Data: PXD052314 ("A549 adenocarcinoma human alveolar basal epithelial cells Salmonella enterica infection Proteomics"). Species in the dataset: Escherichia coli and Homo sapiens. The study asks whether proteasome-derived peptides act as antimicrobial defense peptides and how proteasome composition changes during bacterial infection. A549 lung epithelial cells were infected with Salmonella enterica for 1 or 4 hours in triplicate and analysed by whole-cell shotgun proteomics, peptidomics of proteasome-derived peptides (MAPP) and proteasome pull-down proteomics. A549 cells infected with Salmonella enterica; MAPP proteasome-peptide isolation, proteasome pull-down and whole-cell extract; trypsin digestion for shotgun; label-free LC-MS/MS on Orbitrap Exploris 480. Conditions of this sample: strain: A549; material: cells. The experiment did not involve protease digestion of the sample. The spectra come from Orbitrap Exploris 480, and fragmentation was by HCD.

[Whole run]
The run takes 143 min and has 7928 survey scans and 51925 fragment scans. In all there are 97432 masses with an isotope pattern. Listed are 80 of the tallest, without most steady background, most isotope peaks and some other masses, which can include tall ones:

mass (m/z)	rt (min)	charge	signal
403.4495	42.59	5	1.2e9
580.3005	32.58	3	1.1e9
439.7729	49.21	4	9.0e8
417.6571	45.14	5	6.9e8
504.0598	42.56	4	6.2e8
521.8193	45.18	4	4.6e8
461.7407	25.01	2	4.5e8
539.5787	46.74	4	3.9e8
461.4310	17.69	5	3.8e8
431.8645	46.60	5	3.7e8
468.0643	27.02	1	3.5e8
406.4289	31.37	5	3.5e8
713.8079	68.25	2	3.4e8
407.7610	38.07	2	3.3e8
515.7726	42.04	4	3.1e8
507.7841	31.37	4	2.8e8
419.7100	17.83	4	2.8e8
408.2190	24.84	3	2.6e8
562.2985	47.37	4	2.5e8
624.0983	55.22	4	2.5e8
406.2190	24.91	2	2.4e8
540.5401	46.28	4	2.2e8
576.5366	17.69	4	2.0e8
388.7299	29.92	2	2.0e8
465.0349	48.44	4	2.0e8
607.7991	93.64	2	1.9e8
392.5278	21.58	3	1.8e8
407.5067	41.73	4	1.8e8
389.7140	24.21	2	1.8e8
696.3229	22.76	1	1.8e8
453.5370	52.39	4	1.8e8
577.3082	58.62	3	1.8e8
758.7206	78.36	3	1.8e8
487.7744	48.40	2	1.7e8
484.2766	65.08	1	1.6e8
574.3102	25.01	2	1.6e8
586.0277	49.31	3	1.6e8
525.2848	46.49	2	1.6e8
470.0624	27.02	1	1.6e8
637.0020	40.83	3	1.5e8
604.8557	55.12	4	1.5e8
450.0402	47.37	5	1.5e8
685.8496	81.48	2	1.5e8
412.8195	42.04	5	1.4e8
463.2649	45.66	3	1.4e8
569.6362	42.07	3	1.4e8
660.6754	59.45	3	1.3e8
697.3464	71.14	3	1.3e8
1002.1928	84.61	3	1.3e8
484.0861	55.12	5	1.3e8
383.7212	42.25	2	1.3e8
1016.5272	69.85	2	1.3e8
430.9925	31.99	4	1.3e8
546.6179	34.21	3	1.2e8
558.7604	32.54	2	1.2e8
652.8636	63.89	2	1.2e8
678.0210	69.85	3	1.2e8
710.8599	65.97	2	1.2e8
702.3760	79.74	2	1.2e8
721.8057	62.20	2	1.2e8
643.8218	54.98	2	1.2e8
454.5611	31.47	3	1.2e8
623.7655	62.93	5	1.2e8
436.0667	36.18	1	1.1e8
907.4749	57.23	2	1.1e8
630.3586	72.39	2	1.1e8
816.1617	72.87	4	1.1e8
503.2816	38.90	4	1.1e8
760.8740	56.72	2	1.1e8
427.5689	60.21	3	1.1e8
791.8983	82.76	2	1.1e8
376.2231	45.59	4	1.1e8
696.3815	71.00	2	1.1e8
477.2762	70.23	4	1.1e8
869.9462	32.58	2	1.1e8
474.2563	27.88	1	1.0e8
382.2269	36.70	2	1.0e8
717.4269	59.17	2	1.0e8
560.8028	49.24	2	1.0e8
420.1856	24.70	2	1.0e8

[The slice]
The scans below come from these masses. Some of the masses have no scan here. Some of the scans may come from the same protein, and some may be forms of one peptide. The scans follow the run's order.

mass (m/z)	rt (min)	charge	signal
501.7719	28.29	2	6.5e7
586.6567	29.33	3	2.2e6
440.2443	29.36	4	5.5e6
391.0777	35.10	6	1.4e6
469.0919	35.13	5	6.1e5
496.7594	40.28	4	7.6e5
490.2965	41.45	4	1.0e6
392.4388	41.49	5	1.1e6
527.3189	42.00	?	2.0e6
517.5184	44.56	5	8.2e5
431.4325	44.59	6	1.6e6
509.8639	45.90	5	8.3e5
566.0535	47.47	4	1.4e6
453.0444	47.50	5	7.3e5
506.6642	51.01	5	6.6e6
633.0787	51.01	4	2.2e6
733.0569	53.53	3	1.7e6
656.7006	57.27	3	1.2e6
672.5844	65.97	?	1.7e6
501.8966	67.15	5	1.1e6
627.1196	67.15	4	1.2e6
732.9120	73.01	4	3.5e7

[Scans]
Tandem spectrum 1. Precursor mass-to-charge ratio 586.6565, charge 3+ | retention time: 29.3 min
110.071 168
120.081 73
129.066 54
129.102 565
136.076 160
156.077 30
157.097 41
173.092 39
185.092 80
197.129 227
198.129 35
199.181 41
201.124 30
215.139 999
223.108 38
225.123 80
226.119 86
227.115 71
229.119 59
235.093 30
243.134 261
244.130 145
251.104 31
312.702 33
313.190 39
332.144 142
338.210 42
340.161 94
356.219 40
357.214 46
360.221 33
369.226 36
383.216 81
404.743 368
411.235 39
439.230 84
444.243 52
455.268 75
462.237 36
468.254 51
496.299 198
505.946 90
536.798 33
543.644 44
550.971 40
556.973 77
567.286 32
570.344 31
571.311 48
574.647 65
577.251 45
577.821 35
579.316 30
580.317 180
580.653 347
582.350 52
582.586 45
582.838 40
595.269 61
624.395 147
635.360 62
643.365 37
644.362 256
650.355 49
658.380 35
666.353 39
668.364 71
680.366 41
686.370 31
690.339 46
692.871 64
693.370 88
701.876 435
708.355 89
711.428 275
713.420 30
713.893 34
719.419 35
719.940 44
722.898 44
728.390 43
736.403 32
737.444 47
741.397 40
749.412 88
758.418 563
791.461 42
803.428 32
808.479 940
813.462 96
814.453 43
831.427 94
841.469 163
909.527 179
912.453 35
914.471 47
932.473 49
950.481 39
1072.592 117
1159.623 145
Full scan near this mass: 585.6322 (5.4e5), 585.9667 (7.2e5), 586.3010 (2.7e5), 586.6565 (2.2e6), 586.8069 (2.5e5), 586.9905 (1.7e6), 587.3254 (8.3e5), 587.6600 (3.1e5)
Fragment assignments:
* 227.115 = y2 +HA
* 383.216 = y3 +R
* 496.299 = y4 +I
* 624.395 = y5 +K
* 312.702 = y5++
* 711.428 = y6 +S
* 808.479 = y7 +P
* 404.743 = y7++
* 909.527 = y8 +T
* 455.268 = y8++
* 1072.592 = y9 +Y
* 536.798 = y9++
* 1159.623 = y10 +S
* 580.317 = y10++
* 644.362 = y11++ +K
* 701.876 = y12++ +D
* 468.254 = y12+++
* 758.418 = y13++ +I
* 505.946 = y13+++
* 543.644 = y14+++ +I
* 243.134 = b2 +EI
* 356.219 = b3 +I
* 686.370 = b6 +DKS
* 950.481 = b8 +YT
* 791.461 = y7-NH3
* 571.311 = y10-H2O++
* 635.360 = y11-H2O++
* 692.871 = y12-H2O++
* 693.370 = y12-NH3++
* 749.412 = y13-H2O++
* 225.123 = b2-H2O
* 338.210 = b3-H2O
* 668.364 = b6-H2O
* 831.427 = b7-H2O
* 932.473 = b8-H2O
* 215.139 = a2
* 658.380 = a6
* 580.653 = precursor-H2O+++
* 157.097 = internal-PS-CO
* 185.092 = internal-PS
* 201.124 = internal-ID-CO
* 223.108 = internal-SY-CO
* 229.119 = internal-ID
* 244.130 = internal-DK
* 251.104 = internal-SY
* 313.190 = internal-PSK
* 357.214 = internal-IDK
* 444.243 = internal-IDKS
* 110.071 = immonium H
* 136.076 = immonium Y
Possible peptides:
* EIIDKSYTPSKIRHA [0.99]
Source protein: Sorting nexin-3 (SNX3, O60493)

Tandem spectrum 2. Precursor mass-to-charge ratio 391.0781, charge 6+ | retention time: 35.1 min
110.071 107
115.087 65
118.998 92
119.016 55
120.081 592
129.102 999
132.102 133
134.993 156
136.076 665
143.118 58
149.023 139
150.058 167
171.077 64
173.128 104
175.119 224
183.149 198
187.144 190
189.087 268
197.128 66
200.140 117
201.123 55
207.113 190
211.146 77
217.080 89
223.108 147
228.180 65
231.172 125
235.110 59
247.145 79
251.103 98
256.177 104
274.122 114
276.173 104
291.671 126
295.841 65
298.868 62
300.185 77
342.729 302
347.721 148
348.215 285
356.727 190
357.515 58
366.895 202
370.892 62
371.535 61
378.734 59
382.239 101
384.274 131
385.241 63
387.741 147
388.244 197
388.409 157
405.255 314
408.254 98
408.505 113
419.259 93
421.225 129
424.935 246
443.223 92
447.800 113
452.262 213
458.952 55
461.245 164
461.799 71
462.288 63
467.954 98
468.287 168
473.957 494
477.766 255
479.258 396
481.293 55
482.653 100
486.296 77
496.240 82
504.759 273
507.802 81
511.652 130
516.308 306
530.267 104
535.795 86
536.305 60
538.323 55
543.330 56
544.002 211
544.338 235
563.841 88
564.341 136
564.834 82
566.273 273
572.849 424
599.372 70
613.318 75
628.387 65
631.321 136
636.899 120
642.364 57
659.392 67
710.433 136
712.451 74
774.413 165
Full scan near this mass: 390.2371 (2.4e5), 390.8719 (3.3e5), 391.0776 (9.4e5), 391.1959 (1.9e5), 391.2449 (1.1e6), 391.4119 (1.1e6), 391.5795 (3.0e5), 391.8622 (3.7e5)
Fragment assignments:
* 175.119 = y1 +R
* 387.741 = y6++
* 452.262 = y7++ +E
* 516.308 = y8++ +K
* 572.849 = y9++ +L
* 382.239 = y9+++
* 636.899 = y10++ +K
* 424.935 = y10+++
* 710.433 = y11++ +F
* 473.957 = y11+++
* 511.652 = y12+++ +I
* 544.002 = y13+++ +P
* 256.177 = b2 +RV
* 384.274 = b3 +K
* 599.372 = b5 +TN
* 300.185 = b5++
* 712.451 = b6 +L
* 356.727 = b6++
* 405.255 = b7++ +P
* 461.799 = b8++ +I
* 378.734 = y6-H2O++
* 507.802 = y8-NH3++
* 563.841 = y9-H2O++
* 564.341 = y9-NH3++
* 628.387 = y10-NH3++
* 120.081 = b2-NH3++
* 468.287 = b4-NH3
* 291.671 = b5-NH3++
* 347.721 = b6-H2O++
* 348.215 = b6-NH3++
* 228.180 = a2
* 388.244 = precursor-NH3^6
* 388.409 = precursor-NH3^6 isotope
* 544.338 = y13+++ isotope
Possible peptides:
* RVKTNLPIFKLKESTVRRR [0.99]
Source protein: Sorting nexin-3 (SNX3, O60493)

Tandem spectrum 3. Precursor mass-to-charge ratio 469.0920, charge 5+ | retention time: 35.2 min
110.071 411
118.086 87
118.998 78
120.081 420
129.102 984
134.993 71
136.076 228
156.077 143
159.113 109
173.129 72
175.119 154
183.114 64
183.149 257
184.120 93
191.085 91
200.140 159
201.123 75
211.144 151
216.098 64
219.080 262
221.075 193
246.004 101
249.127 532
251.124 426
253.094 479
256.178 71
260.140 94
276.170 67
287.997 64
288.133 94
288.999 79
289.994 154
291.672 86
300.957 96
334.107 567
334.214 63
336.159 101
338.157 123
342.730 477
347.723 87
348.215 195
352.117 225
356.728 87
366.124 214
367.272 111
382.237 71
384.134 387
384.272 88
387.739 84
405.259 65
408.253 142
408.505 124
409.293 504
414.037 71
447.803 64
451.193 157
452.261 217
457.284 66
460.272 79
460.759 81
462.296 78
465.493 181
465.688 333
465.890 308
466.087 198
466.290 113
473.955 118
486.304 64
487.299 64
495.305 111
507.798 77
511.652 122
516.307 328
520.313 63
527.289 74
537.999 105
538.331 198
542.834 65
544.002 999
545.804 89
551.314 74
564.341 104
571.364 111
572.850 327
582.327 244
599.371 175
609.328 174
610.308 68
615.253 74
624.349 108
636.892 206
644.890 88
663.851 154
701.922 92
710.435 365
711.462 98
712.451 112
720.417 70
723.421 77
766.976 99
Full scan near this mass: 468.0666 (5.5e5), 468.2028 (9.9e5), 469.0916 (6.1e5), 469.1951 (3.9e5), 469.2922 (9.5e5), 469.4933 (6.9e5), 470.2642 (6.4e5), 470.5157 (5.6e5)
Same neutral mass as scan 2, at another charge and at about the same time. The peaks in common include scan 2's y8++, y9++, y9+++, y10++, y11++, y11+++, y12+++ and y13+++.
Fragment assignments:
* 175.119 = y1 +R
* 387.739 = y6++
* 452.261 = y7++ +E
* 516.307 = y8++ +K
* 572.850 = y9++ +L
* 382.237 = y9+++
* 636.892 = y10++ +K
* 710.435 = y11++ +F
* 473.955 = y11+++
* 766.976 = y12++ +I
* 511.652 = y12+++
* 544.002 = y13+++ +P
* 256.178 = b2 +RV
* 384.272 = b3 +K
* 599.371 = b5 +TN
* 712.451 = b6 +L
* 356.728 = b6++
* 405.259 = b7++ +P
* 507.798 = y8-NH3++
* 564.341 = y9-NH3++
* 701.922 = y11-NH3++
* 120.081 = b2-NH3++
* 291.672 = b5-NH3++
* 347.723 = b6-H2O++
* 348.215 = b6-NH3++
* 711.462 = b12-NH3++
* 465.493 = precursor-H2O^5
* 465.688 = precursor-NH3^5
* 465.890 = precursor-NH3^5 isotope
* 466.087 = precursor-NH3^5 2nd isotope
* 466.290 = precursor-NH3^5 3rd isotope
Possible peptides:
* RVKTNLPIFKLKESTVRRR [0.99]
Source protein: Sorting nexin-3 (SNX3, O60493)

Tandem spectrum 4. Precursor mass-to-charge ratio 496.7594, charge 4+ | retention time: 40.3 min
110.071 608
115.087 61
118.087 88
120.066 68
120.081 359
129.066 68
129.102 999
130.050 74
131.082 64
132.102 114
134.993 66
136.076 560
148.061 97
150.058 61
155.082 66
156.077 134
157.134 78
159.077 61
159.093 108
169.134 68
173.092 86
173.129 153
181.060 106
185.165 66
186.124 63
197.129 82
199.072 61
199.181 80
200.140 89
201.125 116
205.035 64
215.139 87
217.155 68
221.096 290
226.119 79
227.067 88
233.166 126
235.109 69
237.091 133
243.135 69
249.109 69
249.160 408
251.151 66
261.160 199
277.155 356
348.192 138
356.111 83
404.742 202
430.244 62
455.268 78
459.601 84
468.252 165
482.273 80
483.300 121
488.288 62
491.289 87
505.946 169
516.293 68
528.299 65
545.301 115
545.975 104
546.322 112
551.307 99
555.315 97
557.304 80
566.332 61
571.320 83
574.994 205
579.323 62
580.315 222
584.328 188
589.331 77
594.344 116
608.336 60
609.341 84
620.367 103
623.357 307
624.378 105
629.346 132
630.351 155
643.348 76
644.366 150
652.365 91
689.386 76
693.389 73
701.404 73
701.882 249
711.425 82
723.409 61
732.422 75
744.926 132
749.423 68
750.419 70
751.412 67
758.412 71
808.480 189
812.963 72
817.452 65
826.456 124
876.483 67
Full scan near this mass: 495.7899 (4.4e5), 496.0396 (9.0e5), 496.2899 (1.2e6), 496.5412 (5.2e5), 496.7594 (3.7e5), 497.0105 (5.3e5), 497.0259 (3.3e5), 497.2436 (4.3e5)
Compared with scan 1, the neutral mass is about 226.06 Da heavier. The peaks in common include that scan's y7++, y8++, y10++, y11++, y12++, y12+++, y13++ and y13+++.
Fragment assignments:
* 711.425 = y6
* 808.480 = y7 +P
* 404.742 = y7++
* 455.268 = y8++ +T
* 580.315 = y10++ +SY
* 644.366 = y11++ +K
* 701.882 = y12++ +D
* 468.252 = y12+++
* 758.412 = y13++ +I
* 505.946 = y13+++
* 227.067 = b2 +(-17.03)-QD
* 356.111 = b3 +E
* 571.320 = y10-H2O++
* 749.423 = y13-H2O++
* 199.072 = a2
* 110.071 = immonium H
* 136.076 = immonium Y
Possible peptides:
* (-17.03)-QDEIIDKSYTPSKIRHA [0.99]
Source protein: Sorting nexin-3 (SNX3, O60493)

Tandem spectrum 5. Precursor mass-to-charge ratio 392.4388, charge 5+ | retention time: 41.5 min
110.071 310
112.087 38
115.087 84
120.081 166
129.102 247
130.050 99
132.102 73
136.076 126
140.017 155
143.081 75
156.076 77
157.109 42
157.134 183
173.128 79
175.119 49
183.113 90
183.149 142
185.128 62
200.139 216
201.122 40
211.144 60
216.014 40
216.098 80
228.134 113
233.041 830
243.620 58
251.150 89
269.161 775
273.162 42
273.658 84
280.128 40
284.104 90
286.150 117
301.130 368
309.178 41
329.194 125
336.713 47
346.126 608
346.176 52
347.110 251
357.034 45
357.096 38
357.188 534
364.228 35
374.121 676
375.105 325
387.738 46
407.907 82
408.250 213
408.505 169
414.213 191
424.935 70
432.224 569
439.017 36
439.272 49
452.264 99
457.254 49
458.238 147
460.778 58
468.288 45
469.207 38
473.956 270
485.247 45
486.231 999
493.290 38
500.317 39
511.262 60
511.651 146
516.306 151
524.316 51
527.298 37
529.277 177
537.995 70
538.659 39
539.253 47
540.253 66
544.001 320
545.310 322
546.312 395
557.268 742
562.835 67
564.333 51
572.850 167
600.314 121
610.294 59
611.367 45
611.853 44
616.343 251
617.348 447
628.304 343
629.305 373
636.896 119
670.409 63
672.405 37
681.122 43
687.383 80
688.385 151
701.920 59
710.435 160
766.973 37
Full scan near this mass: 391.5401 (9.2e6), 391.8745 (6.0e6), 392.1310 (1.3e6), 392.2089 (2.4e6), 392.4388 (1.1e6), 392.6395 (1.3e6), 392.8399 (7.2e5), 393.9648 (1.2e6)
Relative to scan 3, this peptide measures about 383.27 Da lighter. Recurring here: that scan's y8++, y9++, y10++, y11++, y11+++, y12++, y12+++ and y13+++. Shifted by that mass: that scan's b5 to 216.098 (b2 here).
Fragment assignments:
* 175.119 = y1 +R
* 387.738 = y6++
* 452.264 = y7++ +E
* 516.306 = y8++ +K
* 572.850 = y9++ +L
* 636.896 = y10++ +K
* 424.935 = y10+++
* 710.435 = y11++ +F
* 473.956 = y11+++
* 766.973 = y12++ +I
* 511.651 = y12+++
* 544.001 = y13+++ +P
* 216.098 = b2 +TN
* 157.109 = y1-H2O
* 670.409 = y5-NH3
* 564.333 = y9-NH3++
* 701.920 = y11-NH3++
* 112.087 = immonium R-NH3
* 120.081 = immonium F
Possible peptides:
* TNLPIFKLKESTVRRR [0.90]
Source protein: Sorting nexin-3 (SNX3, O60493)
Probable second peptide in the scan: REAEAAIYHL [z=3] - y1 132.102, y2 269.161, b2 286.150, b3 357.188, y3 432.224, b4 486.231, y4 545.310, b5 557.268, y5 616.343, b6 628.304, y6 687.383

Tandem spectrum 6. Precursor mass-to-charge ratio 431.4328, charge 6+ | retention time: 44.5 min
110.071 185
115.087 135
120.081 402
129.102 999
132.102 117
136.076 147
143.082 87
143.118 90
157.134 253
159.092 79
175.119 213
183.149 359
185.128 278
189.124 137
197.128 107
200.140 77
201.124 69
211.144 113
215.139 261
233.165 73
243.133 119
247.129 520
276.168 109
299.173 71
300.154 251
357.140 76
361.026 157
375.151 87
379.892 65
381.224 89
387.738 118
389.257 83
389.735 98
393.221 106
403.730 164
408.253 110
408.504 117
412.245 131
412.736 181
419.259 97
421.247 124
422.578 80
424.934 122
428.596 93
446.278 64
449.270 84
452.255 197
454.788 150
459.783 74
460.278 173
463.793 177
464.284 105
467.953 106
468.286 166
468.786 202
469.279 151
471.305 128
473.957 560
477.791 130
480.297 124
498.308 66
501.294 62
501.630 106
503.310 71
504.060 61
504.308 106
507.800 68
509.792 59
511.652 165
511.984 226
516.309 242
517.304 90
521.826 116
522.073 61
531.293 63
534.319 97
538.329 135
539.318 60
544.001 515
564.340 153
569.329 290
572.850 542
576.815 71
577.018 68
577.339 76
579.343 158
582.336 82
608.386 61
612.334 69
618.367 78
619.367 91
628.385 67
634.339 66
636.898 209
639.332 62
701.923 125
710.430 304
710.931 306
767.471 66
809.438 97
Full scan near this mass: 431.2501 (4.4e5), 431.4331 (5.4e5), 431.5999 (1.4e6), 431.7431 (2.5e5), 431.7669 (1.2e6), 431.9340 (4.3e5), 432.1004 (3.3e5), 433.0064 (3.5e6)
Relative to scan 2, this peptide measures about 242.13 Da heavier. Shared peaks include scan 2's y8++, y9++, y10++, y10+++, y11++, y11+++, y12+++ and y13+++. Moved by the same mass, divided by the ion's charge: that scan's b2 to 498.308 (b4 here), b5++ to 421.247 (b7++ here), b6++ to 477.791 (b8++ here).
Fragment assignments:
* 175.119 = y1 +R
* 387.738 = y6++
* 452.255 = y7++ +E
* 516.309 = y8++ +K
* 572.850 = y9++ +L
* 636.898 = y10++ +K
* 424.934 = y10+++
* 710.430 = y11++ +F
* 473.957 = y11+++
* 511.652 = y12+++ +I
* 544.001 = y13+++ +P
* 243.133 = b2 +EI
* 498.308 = b4 +RV
* 421.247 = b7++ +KTN
* 477.791 = b8++ +L
* 507.800 = y8-NH3++
* 564.340 = y9-NH3++
* 628.385 = y10-NH3++
* 701.923 = y11-NH3++
* 381.224 = b3-H2O
* 480.297 = b4-H2O
* 608.386 = b5-H2O
* 412.245 = b7-H2O++
* 412.736 = b7-NH3++
* 468.786 = b8-H2O++
* 469.279 = b8-NH3++
* 215.139 = a2
* 428.596 = precursor-NH3^6
* 389.257 = internal-IFK
* 120.081 = immonium F
* 511.984 = y12+++ isotope
* 710.931 = y11++ isotope
Possible peptides:
* EIRVKTNLPIFKLKESTVRRR [0.99]
Source protein: Sorting nexin-3 (SNX3, O60493)

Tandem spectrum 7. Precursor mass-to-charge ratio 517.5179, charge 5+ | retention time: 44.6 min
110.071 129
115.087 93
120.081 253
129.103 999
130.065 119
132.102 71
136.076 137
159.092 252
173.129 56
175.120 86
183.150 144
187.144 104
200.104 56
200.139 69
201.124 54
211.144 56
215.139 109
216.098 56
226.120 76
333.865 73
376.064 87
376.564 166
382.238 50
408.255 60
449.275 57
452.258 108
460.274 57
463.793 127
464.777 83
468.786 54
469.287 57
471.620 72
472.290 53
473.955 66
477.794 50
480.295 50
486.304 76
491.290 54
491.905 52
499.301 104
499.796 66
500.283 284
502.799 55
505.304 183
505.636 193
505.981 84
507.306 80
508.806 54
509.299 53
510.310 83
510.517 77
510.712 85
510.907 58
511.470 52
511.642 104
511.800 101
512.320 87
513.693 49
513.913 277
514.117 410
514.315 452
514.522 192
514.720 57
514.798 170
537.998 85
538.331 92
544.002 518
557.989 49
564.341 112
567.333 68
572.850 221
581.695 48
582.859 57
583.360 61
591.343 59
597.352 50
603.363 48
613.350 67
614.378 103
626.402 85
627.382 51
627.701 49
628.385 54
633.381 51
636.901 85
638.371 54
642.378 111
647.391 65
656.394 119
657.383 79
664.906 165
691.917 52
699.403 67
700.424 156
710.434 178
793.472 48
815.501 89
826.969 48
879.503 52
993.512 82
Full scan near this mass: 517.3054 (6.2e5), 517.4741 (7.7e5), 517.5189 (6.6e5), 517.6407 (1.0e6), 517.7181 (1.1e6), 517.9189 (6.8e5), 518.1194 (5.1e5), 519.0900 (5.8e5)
Same neutral mass as scan 6, at another charge and at about the same time. Recurring here: that scan's y1, y7++, y9++, y10++, y11++, y11+++, y12+++ and y13+++.
Fragment assignments:
* 175.120 = y1 +R
* 452.258 = y7++
* 572.850 = y9++ +LK
* 382.238 = y9+++
* 636.901 = y10++ +K
* 710.434 = y11++ +F
* 473.955 = y11+++
* 511.642 = y12+++ +I
* 815.501 = y13++ +P
* 544.002 = y13+++
* 581.695 = y14+++ +L
* 626.402 = b5
* 477.794 = b8++ +TNL
* 582.859 = b10++ +PI
* 656.394 = b11++ +F
* 507.306 = y8-H2O++
* 564.341 = y9-NH3++
* 628.385 = y10-NH3++
* 480.295 = b4-H2O
* 468.786 = b8-H2O++
* 647.391 = b11-H2O++
* 215.139 = a2
* 513.913 = precursor-H2O^5
* 514.117 = precursor-NH3^5
* 120.081 = immonium F
* 469.287 = b8-H2O++ isotope
* 514.315 = precursor-NH3^5 isotope
* 583.360 = b10++ isotope
Possible peptides:
* EIRVKTNLPIFKLKESTVRRR [0.90]
Source protein: Sorting nexin-3 (SNX3, O60493)

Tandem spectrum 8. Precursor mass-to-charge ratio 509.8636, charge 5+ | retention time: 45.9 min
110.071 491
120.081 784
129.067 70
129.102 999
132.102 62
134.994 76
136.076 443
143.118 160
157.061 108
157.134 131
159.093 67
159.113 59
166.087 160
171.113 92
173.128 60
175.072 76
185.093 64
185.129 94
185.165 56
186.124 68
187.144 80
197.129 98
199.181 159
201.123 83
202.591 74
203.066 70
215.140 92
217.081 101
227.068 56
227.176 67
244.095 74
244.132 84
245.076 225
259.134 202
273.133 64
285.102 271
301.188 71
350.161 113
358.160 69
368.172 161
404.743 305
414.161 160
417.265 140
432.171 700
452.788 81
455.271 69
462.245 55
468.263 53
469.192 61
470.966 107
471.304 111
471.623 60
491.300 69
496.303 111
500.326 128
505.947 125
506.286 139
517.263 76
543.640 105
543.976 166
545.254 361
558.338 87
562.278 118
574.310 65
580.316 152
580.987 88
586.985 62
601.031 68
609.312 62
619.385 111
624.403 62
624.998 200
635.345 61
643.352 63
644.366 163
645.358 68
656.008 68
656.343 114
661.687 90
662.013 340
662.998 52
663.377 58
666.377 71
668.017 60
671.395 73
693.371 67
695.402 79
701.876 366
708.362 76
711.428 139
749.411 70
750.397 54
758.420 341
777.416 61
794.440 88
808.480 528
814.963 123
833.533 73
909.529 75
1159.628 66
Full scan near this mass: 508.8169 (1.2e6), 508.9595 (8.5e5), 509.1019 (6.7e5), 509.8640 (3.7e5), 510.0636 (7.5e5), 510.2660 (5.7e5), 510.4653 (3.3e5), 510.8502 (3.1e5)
Compared with scan 1, the neutral mass is about 787.33 Da heavier. The peaks in common include that scan's y8++, y10, y10++, y11++, y12++, y13++, y13+++ and y14+++.
Fragment assignments:
* 496.303 = y4
* 624.403 = y5 +K
* 711.428 = y6 +S
* 808.480 = y7 +P
* 404.743 = y7++
* 909.529 = y8 +T
* 455.271 = y8++
* 1159.628 = y10 +SY
* 580.316 = y10++
* 644.366 = y11++ +K
* 701.876 = y12++ +D
* 758.420 = y13++ +I
* 505.947 = y13+++
* 814.963 = y14++ +I
* 543.640 = y14+++
* 624.998 = y16+++ +DE
* 285.102 = b2 +HM(+15.99)
* 432.171 = b3 +F
* 545.254 = b4 +L
* 273.133 = b4++
* 693.371 = y12-NH3++
* 749.411 = y13-H2O++
* 368.172 = b3-CH4SO
* 414.161 = b3-H2O
* 609.312 = b5-CH4SO
* 517.263 = a4
* 185.093 = internal-PS
* 199.181 = internal-II-CO
* 217.081 = internal-DE-CO
* 227.068 = internal-DE-H2O
* 227.176 = internal-II
* 244.095 = internal-QD
* 244.132 = internal-DK
* 245.076 = internal-DE
* 358.160 = internal-DEI
* 110.071 = immonium H
* 120.081 = immonium F
* 136.076 = immonium Y
* 506.286 = y13+++ isotope
* 543.976 = y14+++ isotope
Possible peptides:
* HM(+15.99)FLQDEIIDKSYTPSKIRHA [0.98]
Source protein: Sorting nexin-3 (SNX3, O60493)

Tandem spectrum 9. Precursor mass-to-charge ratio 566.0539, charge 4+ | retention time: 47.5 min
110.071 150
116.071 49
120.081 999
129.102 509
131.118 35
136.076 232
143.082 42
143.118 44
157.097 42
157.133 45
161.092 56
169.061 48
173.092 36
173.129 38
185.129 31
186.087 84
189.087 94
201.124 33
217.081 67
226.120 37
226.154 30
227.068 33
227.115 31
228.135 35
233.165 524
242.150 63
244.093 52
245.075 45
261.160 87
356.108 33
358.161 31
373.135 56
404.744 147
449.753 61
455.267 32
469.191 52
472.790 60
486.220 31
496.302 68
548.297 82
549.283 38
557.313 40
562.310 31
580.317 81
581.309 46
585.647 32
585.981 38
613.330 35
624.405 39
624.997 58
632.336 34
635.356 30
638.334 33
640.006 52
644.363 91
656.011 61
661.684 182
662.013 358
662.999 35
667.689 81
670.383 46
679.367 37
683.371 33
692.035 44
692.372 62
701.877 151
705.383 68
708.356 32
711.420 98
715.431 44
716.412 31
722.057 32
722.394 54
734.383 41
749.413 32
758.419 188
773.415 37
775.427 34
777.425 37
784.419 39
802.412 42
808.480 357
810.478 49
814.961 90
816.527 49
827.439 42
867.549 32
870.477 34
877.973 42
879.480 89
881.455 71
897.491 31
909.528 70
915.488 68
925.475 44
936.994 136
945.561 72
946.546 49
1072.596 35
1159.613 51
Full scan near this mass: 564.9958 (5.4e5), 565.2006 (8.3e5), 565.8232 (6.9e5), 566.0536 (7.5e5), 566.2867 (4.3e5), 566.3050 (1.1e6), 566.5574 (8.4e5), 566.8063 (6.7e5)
Against scan 1, this peptide measures about 503.24 Da heavier. The peaks in common include scan 1's y8, y8++, y9, y10, y10++, y11++, y12++ and y13++.
Fragment assignments:
* 227.115 = y2 +HA
* 496.302 = y4 +IR
* 624.405 = y5 +K
* 711.420 = y6 +S
* 808.480 = y7 +P
* 404.744 = y7++
* 909.528 = y8 +T
* 455.267 = y8++
* 1072.596 = y9 +Y
* 1159.613 = y10 +S
* 580.317 = y10++
* 644.363 = y11++ +K
* 701.877 = y12++ +D
* 758.419 = y13++ +I
* 814.961 = y14++ +I
* 879.480 = y15++ +E
* 936.994 = y16++ +D
* 624.997 = y16+++
* 667.689 = y17+++ +Q
* 705.383 = y18+++ +L
* 261.160 = b2 +FL
* 635.356 = y11-H2O++
* 749.413 = y13-H2O++
* 870.477 = y15-H2O++
* 233.165 = a2
* 217.081 = internal-DE-CO
* 227.068 = internal-DE-H2O
* 242.150 = internal-LQ
* 244.093 = internal-QD
* 245.075 = internal-DE
* 358.161 = internal-DEI
* 373.135 = internal-QDE
* 486.220 = internal-LQDE
* 110.071 = immonium H
* 120.081 = immonium F
* 136.076 = immonium Y
Possible peptides:
* FLQDEIIDKSYTPSKIRHA [0.99]
Source protein: Sorting nexin-3 (SNX3, O60493)

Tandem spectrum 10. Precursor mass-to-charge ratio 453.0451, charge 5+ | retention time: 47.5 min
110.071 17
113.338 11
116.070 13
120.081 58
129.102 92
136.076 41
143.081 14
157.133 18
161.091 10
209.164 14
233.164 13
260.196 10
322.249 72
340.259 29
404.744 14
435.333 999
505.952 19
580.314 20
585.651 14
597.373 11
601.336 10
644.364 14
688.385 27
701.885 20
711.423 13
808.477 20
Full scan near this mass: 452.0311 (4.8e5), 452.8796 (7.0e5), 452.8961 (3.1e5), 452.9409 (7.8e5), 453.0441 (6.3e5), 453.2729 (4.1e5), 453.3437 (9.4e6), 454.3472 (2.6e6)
The same neutral mass as scan 9, in a different charge state and at about the same time. The peaks in common include scan 9's y6, y7, y7++, y10++, y11++ and y12++.
Fragment assignments:
* 711.423 = y6
* 808.477 = y7 +P
* 404.744 = y7++
* 580.314 = y10++ +SYT
* 644.364 = y11++ +K
* 701.885 = y12++ +D
* 505.952 = y13+++ +I
* 233.164 = a2
* 110.071 = immonium H
* 120.081 = immonium F
* 136.076 = immonium Y
Possible peptides:
* FLQDEIIDKSYTPSKIRHA [0.90]
Source protein: Sorting nexin-3 (SNX3, O60493)

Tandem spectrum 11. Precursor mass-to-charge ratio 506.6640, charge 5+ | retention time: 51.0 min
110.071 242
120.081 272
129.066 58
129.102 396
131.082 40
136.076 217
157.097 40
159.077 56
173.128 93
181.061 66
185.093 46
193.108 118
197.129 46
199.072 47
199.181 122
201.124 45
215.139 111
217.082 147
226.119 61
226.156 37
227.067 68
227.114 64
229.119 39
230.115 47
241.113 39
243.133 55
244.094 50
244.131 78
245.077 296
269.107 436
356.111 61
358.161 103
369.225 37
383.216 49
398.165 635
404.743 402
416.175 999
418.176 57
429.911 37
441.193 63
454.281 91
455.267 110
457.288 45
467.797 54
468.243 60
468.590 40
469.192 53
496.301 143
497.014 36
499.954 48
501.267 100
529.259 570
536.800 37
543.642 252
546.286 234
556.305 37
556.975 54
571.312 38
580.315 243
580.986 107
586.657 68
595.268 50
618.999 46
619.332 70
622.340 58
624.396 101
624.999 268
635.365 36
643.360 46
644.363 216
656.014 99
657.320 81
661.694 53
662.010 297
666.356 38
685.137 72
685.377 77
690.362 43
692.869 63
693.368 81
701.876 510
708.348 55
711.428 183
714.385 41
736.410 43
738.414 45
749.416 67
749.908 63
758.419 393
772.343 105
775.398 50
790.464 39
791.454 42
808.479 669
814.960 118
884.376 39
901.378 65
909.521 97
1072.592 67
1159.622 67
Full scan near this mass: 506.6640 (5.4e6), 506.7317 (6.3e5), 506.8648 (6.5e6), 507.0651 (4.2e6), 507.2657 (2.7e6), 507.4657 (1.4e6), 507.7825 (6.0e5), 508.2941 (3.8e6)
Relative to scan 8, the neutral mass is about 16.00 Da lighter. Shared peaks include scan 8's y10, y10++, y11++, y12++, y13++, y14++, y14+++ and y16+++. Shifted by that mass: scan 8's b2 to 269.107, b3 to 416.175, b4 to 529.259.
Fragment assignments:
* 227.114 = y2 +HA
* 383.216 = y3 +R
* 496.301 = y4 +I
* 624.396 = y5 +K
* 711.428 = y6 +S
* 808.479 = y7 +P
* 404.743 = y7++
* 909.521 = y8 +T
* 455.267 = y8++
* 1072.592 = y9 +Y
* 536.800 = y9++
* 1159.622 = y10 +S
* 580.315 = y10++
* 644.363 = y11++ +K
* 429.911 = y11+++
* 701.876 = y12++ +D
* 758.419 = y13++ +I
* 814.960 = y14++ +I
* 543.642 = y14+++
* 586.657 = y15+++ +E
* 624.999 = y16+++ +D
* 269.107 = b2 +HM
* 416.175 = b3 +F
* 529.259 = b4 +L
* 657.320 = b5 +Q
* 772.343 = b6 +D
* 790.464 = y7-H2O
* 791.454 = y7-NH3
* 571.312 = y10-H2O++
* 692.869 = y12-H2O++
* 693.368 = y12-NH3++
* 749.416 = y13-H2O++
* 749.908 = y13-NH3++
* 398.165 = b3-H2O
* 241.113 = a2
* 501.267 = a4
* 157.097 = internal-PS-CO
* 185.093 = internal-PS
* 201.124 = internal-ID-CO
* 215.139 = internal-EI-CO
* 217.082 = internal-DE-CO
* 227.067 = internal-DE-H2O
* 229.119 = internal-ID
* 243.133 = internal-EI
* 244.094 = internal-QD
* 244.131 = internal-DK
* 245.077 = internal-DE
* 358.161 = internal-DEI
* 110.071 = immonium H
* 120.081 = immonium F
* 136.076 = immonium Y
Possible peptides:
* HMFLQDEIIDKSYTPSKIRHA [0.99]
Source protein: Sorting nexin-3 (SNX3, O60493)

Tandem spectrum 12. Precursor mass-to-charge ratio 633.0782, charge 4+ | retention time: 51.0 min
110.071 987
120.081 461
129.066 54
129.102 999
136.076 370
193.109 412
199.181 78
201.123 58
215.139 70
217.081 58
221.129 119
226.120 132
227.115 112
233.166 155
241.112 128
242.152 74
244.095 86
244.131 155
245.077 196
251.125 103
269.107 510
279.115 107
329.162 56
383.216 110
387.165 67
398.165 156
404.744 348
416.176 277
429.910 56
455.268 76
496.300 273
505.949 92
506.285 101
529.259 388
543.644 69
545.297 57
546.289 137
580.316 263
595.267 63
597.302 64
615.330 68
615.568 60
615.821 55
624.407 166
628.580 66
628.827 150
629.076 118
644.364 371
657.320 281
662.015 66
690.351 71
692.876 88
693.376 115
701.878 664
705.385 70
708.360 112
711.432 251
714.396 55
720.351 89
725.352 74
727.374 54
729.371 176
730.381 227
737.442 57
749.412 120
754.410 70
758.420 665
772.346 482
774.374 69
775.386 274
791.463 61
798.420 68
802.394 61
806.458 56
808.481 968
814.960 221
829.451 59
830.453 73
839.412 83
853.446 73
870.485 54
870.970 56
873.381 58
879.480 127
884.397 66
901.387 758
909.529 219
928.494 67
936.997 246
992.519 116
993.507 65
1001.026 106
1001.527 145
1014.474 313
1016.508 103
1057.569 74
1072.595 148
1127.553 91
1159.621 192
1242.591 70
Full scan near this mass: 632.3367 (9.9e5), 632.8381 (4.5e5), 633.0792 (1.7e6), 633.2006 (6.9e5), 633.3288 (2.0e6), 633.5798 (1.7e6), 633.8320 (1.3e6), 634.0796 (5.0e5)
The same neutral mass as scan 11, in a different charge state and at about the same time. Recurring here: that scan's y10, y10++, y11++, y11+++, y12++, y13++, y14++ and y14+++.
Fragment assignments:
* 227.115 = y2 +HA
* 383.216 = y3 +R
* 496.300 = y4 +I
* 711.432 = y6 +SK
* 808.481 = y7 +P
* 404.744 = y7++
* 909.529 = y8 +T
* 455.268 = y8++
* 1072.595 = y9 +Y
* 1159.621 = y10 +S
* 580.316 = y10++
* 644.364 = y11++ +K
* 429.910 = y11+++
* 701.878 = y12++ +D
* 758.420 = y13++ +I
* 505.949 = y13+++
* 814.960 = y14++ +I
* 543.644 = y14+++
* 879.480 = y15++ +E
* 936.997 = y16++ +D
* 1001.026 = y17++ +Q
* 1057.569 = y18++ +L
* 705.385 = y18+++
* 754.410 = y19+++ +F
* 269.107 = b2 +HM
* 416.176 = b3 +F
* 529.259 = b4 +L
* 657.320 = b5 +Q
* 329.162 = b5++
* 772.346 = b6 +D
* 901.387 = b7 +E
* 1014.474 = b8 +I
* 1127.553 = b9 +I
* 1242.591 = b10 +D
* 692.876 = y12-H2O++
* 749.412 = y13-H2O++
* 870.485 = y15-H2O++
* 870.970 = y15-NH3++
* 992.519 = y17-NH3++
* 398.165 = b3-H2O
* 720.351 = b12-H2O++
* 241.112 = a2
* 628.580 = precursor-H2O++++
* 628.827 = precursor-NH3++++
* 217.081 = internal-DE-CO
* 242.152 = internal-LQ
* 244.095 = internal-QD
* 244.131 = internal-DK
* 245.077 = internal-DE
* 279.115 = internal-MF
* 110.071 = immonium H
* 120.081 = immonium F
* 136.076 = immonium Y
* 506.285 = y13+++ isotope
* 629.076 = precursor-NH3++++ isotope
* 693.376 = y12-H2O++ isotope
* 1001.527 = y17++ isotope
Possible peptides:
* HMFLQDEIIDKSYTPSKIRHA [0.99]
Source protein: Sorting nexin-3 (SNX3, O60493)

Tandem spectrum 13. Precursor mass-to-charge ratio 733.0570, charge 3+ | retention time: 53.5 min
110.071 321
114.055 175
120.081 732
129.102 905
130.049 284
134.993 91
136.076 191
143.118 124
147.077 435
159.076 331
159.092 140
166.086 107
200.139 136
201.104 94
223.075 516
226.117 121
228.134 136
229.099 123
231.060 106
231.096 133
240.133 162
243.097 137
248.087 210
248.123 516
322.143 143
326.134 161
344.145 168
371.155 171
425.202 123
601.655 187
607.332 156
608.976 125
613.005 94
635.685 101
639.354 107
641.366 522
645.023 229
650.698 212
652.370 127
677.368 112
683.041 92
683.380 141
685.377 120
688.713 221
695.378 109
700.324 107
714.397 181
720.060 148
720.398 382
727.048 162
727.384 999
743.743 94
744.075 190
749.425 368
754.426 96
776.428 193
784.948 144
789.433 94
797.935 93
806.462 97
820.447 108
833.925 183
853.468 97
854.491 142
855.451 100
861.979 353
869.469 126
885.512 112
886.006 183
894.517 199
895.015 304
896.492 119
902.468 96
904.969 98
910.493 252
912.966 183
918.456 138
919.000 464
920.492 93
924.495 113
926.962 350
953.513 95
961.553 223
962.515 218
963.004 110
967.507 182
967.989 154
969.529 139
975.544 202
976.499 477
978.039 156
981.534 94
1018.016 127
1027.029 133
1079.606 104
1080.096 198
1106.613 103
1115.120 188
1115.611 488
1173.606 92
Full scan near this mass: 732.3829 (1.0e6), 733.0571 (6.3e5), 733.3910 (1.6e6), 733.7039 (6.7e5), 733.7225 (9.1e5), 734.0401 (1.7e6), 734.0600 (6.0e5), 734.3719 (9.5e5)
Fragment assignments:
* 248.087 = y2 +ND
* 700.324 = y6
* 784.948 = y13++
* 978.039 = y17++
* 695.378 = y18+++ +E
* 114.055 = b1 +(+42.01)-A
* 243.097 = b2 +E
* 344.145 = b3 +T
* 685.377 = b12++
* 749.425 = b13++ +K
* 861.979 = b15++ +PQ
* 919.000 = b16++ +N
* 975.544 = b17++ +L
* 231.060 = y2-NH3
* 776.428 = y13-NH3++
* 869.469 = y15-NH3++
* 969.529 = y17-NH3++
* 326.134 = b3-H2O
* 425.202 = b4-H2O
* 789.433 = b14-NH3++
* 853.468 = b15-NH3++
* 910.493 = b16-NH3++
* 727.048 = precursor-H2O+++
* 727.384 = precursor-NH3+++
Possible peptides:
* (+42.01)-AETVADTRRLITKPQNLND [0.99]
Source protein: Sorting nexin-3 (SNX3, O60493)

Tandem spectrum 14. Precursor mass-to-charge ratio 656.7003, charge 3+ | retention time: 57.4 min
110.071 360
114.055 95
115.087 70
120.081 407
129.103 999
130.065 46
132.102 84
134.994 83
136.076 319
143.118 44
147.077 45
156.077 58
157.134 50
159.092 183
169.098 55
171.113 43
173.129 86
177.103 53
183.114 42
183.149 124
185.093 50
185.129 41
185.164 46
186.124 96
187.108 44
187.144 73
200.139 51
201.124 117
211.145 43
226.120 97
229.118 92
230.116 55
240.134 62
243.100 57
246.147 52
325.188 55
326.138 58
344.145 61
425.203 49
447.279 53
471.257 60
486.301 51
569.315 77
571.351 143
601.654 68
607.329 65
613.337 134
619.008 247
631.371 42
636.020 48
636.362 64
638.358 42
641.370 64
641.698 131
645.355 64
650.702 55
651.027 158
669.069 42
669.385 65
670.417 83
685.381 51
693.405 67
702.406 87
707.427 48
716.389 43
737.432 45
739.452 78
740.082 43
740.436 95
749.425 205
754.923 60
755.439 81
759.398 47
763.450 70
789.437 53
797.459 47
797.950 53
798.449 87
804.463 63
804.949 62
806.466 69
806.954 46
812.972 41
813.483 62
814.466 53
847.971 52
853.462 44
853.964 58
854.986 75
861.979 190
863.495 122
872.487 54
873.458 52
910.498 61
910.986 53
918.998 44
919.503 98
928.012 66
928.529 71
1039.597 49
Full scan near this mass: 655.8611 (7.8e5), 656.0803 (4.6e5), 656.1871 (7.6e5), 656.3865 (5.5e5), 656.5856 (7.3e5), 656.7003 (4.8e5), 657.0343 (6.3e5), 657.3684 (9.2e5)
Relative to scan 13, this peptide measures about 229.07 Da lighter. Recurring here: scan 13's b1, b2, b3, b12++, b13++, b15++ and b16++. Moved by the same mass, divided by the ion's charge: scan 13's y6 to 471.257 (y4 here), y13++ to 670.417 (y11++ here), y17++ to 863.495 (y15++ here).
Fragment assignments:
* 132.102 = y1 +L
* 246.147 = y2 +N
* 471.257 = y4 +PQ
* 813.483 = y7 +ITK
* 670.417 = y11++
* 763.450 = y13++ +AD
* 812.972 = y14++ +V
* 863.495 = y15++ +T
* 928.012 = y16++ +E
* 114.055 = b1 +(+42.01)-A
* 243.100 = b2 +E
* 344.145 = b3 +T
* 685.381 = b12++
* 749.425 = b13++ +K
* 797.950 = b14++ +P
* 861.979 = b15++ +Q
* 918.998 = b16++ +N
* 229.118 = y2-NH3
* 754.923 = y13-NH3++
* 804.463 = y14-NH3++
* 854.986 = y15-NH3++
* 919.503 = y16-NH3++
* 326.138 = b3-H2O
* 425.203 = b4-H2O
* 569.315 = b10-H2O++
* 789.437 = b14-NH3++
* 853.462 = b15-NH3++
* 910.498 = b16-NH3++
* 650.702 = precursor-H2O+++
* 651.027 = precursor-NH3+++
* 798.449 = b14++ isotope
* 853.964 = b15-NH3++ isotope
Possible peptides:
* (+42.01)-AETVADTRRLITKPQNL [0.99]
Source protein: Sorting nexin-3 (SNX3, O60493)

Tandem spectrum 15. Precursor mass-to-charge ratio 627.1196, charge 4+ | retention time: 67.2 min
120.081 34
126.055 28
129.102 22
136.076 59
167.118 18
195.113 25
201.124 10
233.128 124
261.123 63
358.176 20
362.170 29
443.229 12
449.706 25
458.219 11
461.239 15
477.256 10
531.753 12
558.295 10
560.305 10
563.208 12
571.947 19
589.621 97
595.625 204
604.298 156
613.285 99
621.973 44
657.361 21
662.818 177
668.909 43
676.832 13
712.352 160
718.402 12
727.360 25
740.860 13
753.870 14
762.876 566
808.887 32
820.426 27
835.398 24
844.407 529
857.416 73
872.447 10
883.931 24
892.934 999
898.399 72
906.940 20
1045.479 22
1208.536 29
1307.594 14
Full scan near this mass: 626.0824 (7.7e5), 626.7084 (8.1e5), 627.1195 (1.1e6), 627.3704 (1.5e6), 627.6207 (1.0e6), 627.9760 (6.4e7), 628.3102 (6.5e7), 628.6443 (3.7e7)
Fragment assignments:
* 668.909 = y12++
* 872.447 = b7
* 477.256 = b8-H2O++
* 120.081 = immonium F
Possible peptides:
* ELERESKVVVPPLPGKAFLRQL [0.60]
Source protein: Sorting nexin-3 (SNX3, O60493), if the peptide is right

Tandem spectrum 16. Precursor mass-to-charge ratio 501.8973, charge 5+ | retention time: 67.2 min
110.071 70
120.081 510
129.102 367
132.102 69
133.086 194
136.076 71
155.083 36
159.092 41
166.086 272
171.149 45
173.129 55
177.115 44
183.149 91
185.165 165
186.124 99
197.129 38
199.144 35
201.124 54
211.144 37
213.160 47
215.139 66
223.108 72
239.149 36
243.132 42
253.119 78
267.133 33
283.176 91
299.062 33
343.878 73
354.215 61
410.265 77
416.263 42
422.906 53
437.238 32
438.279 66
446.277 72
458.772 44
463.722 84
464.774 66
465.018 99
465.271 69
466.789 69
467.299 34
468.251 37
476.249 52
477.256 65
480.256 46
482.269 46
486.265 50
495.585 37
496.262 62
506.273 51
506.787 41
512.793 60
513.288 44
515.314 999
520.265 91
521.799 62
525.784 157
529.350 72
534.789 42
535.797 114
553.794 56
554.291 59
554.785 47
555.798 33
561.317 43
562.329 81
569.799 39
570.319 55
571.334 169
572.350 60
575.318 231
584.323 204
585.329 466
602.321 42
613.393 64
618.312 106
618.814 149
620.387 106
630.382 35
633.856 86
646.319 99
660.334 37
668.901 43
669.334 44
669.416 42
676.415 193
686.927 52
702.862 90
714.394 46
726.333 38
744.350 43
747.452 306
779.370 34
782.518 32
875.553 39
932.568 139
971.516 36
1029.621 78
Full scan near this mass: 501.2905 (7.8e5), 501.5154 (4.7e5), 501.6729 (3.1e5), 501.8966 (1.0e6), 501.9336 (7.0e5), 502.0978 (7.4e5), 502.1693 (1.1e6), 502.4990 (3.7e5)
Fragment assignments:
* 132.102 = y1 +L
* 416.263 = y3 +RQ
* 529.350 = y4 +L
* 676.415 = y5 +F
* 747.452 = y6 +A
* 875.553 = y7 +K
* 438.279 = y7++
* 932.568 = y8 +G
* 466.789 = y8++
* 1029.621 = y9 +P
* 515.314 = y9++
* 343.878 = y9+++
* 620.387 = y11++ +PL
* 668.901 = y12++ +P
* 446.277 = y12+++
* 243.132 = b2 +EL
* 744.350 = b6
* 971.516 = b8 +KV
* 486.265 = b8++
* 535.797 = b9++ +V
* 585.329 = b10++ +V
* 633.856 = b11++ +P
* 422.906 = b11+++
* 726.333 = b6-H2O
* 477.256 = b8-H2O++
* 215.139 = a2
* 155.083 = internal-PG
* 171.149 = internal-VV-CO
* 183.149 = internal-PL-CO
* 186.124 = internal-GK
* 197.129 = internal-VP
* 199.144 = internal-VV
* 211.144 = internal-PL
* 283.176 = internal-PGK
* 354.215 = internal-PGKA
* 120.081 = immonium F
Possible peptides:
* ELERESKVVVPPLPGKAFLRQL [0.99]
Source protein: Sorting nexin-3 (SNX3, O60493)

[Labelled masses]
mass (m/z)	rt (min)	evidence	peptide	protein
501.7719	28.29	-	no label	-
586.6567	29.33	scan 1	EIIDKSYTPSKIRHA	SNX3
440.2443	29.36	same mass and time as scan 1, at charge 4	EIIDKSYTPSKIRHA	SNX3
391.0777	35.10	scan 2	RVKTNLPIFKLKESTVRRR	SNX3
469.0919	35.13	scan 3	RVKTNLPIFKLKESTVRRR	SNX3
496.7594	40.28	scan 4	(-17.03)-QDEIIDKSYTPSKIRHA	SNX3
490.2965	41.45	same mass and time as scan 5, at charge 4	TNLPIFKLKESTVRRR	SNX3
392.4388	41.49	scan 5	TNLPIFKLKESTVRRR	SNX3
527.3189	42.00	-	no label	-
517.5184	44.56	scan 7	EIRVKTNLPIFKLKESTVRRR	SNX3
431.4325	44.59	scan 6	EIRVKTNLPIFKLKESTVRRR	SNX3
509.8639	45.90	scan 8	HM(+15.99)FLQDEIIDKSYTPSKIRHA	SNX3
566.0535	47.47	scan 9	FLQDEIIDKSYTPSKIRHA	SNX3
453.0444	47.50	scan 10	FLQDEIIDKSYTPSKIRHA	SNX3
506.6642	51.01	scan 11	HMFLQDEIIDKSYTPSKIRHA	SNX3
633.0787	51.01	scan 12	HMFLQDEIIDKSYTPSKIRHA	SNX3
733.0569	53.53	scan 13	(+42.01)-AETVADTRRLITKPQNLND	SNX3
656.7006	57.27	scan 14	(+42.01)-AETVADTRRLITKPQNL	SNX3
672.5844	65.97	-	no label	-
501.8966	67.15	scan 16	ELERESKVVVPPLPGKAFLRQL	SNX3
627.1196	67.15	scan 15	ELERESKVVVPPLPGKAFLRQL (uncertain)	SNX3, if the peptide is right
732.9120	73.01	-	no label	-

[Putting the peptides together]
- Scans 1, 2, 3, 4, 5, 6, 7, 8, 9, 10, 11, 12, 13, 14 and 16: 10 peptides of Sorting nexin-3 (SNX3, O60493). These scans cover residues 2-20, 50-70, 80-101 and 142-162 of its 162 residues. Scan 15 may belong here too.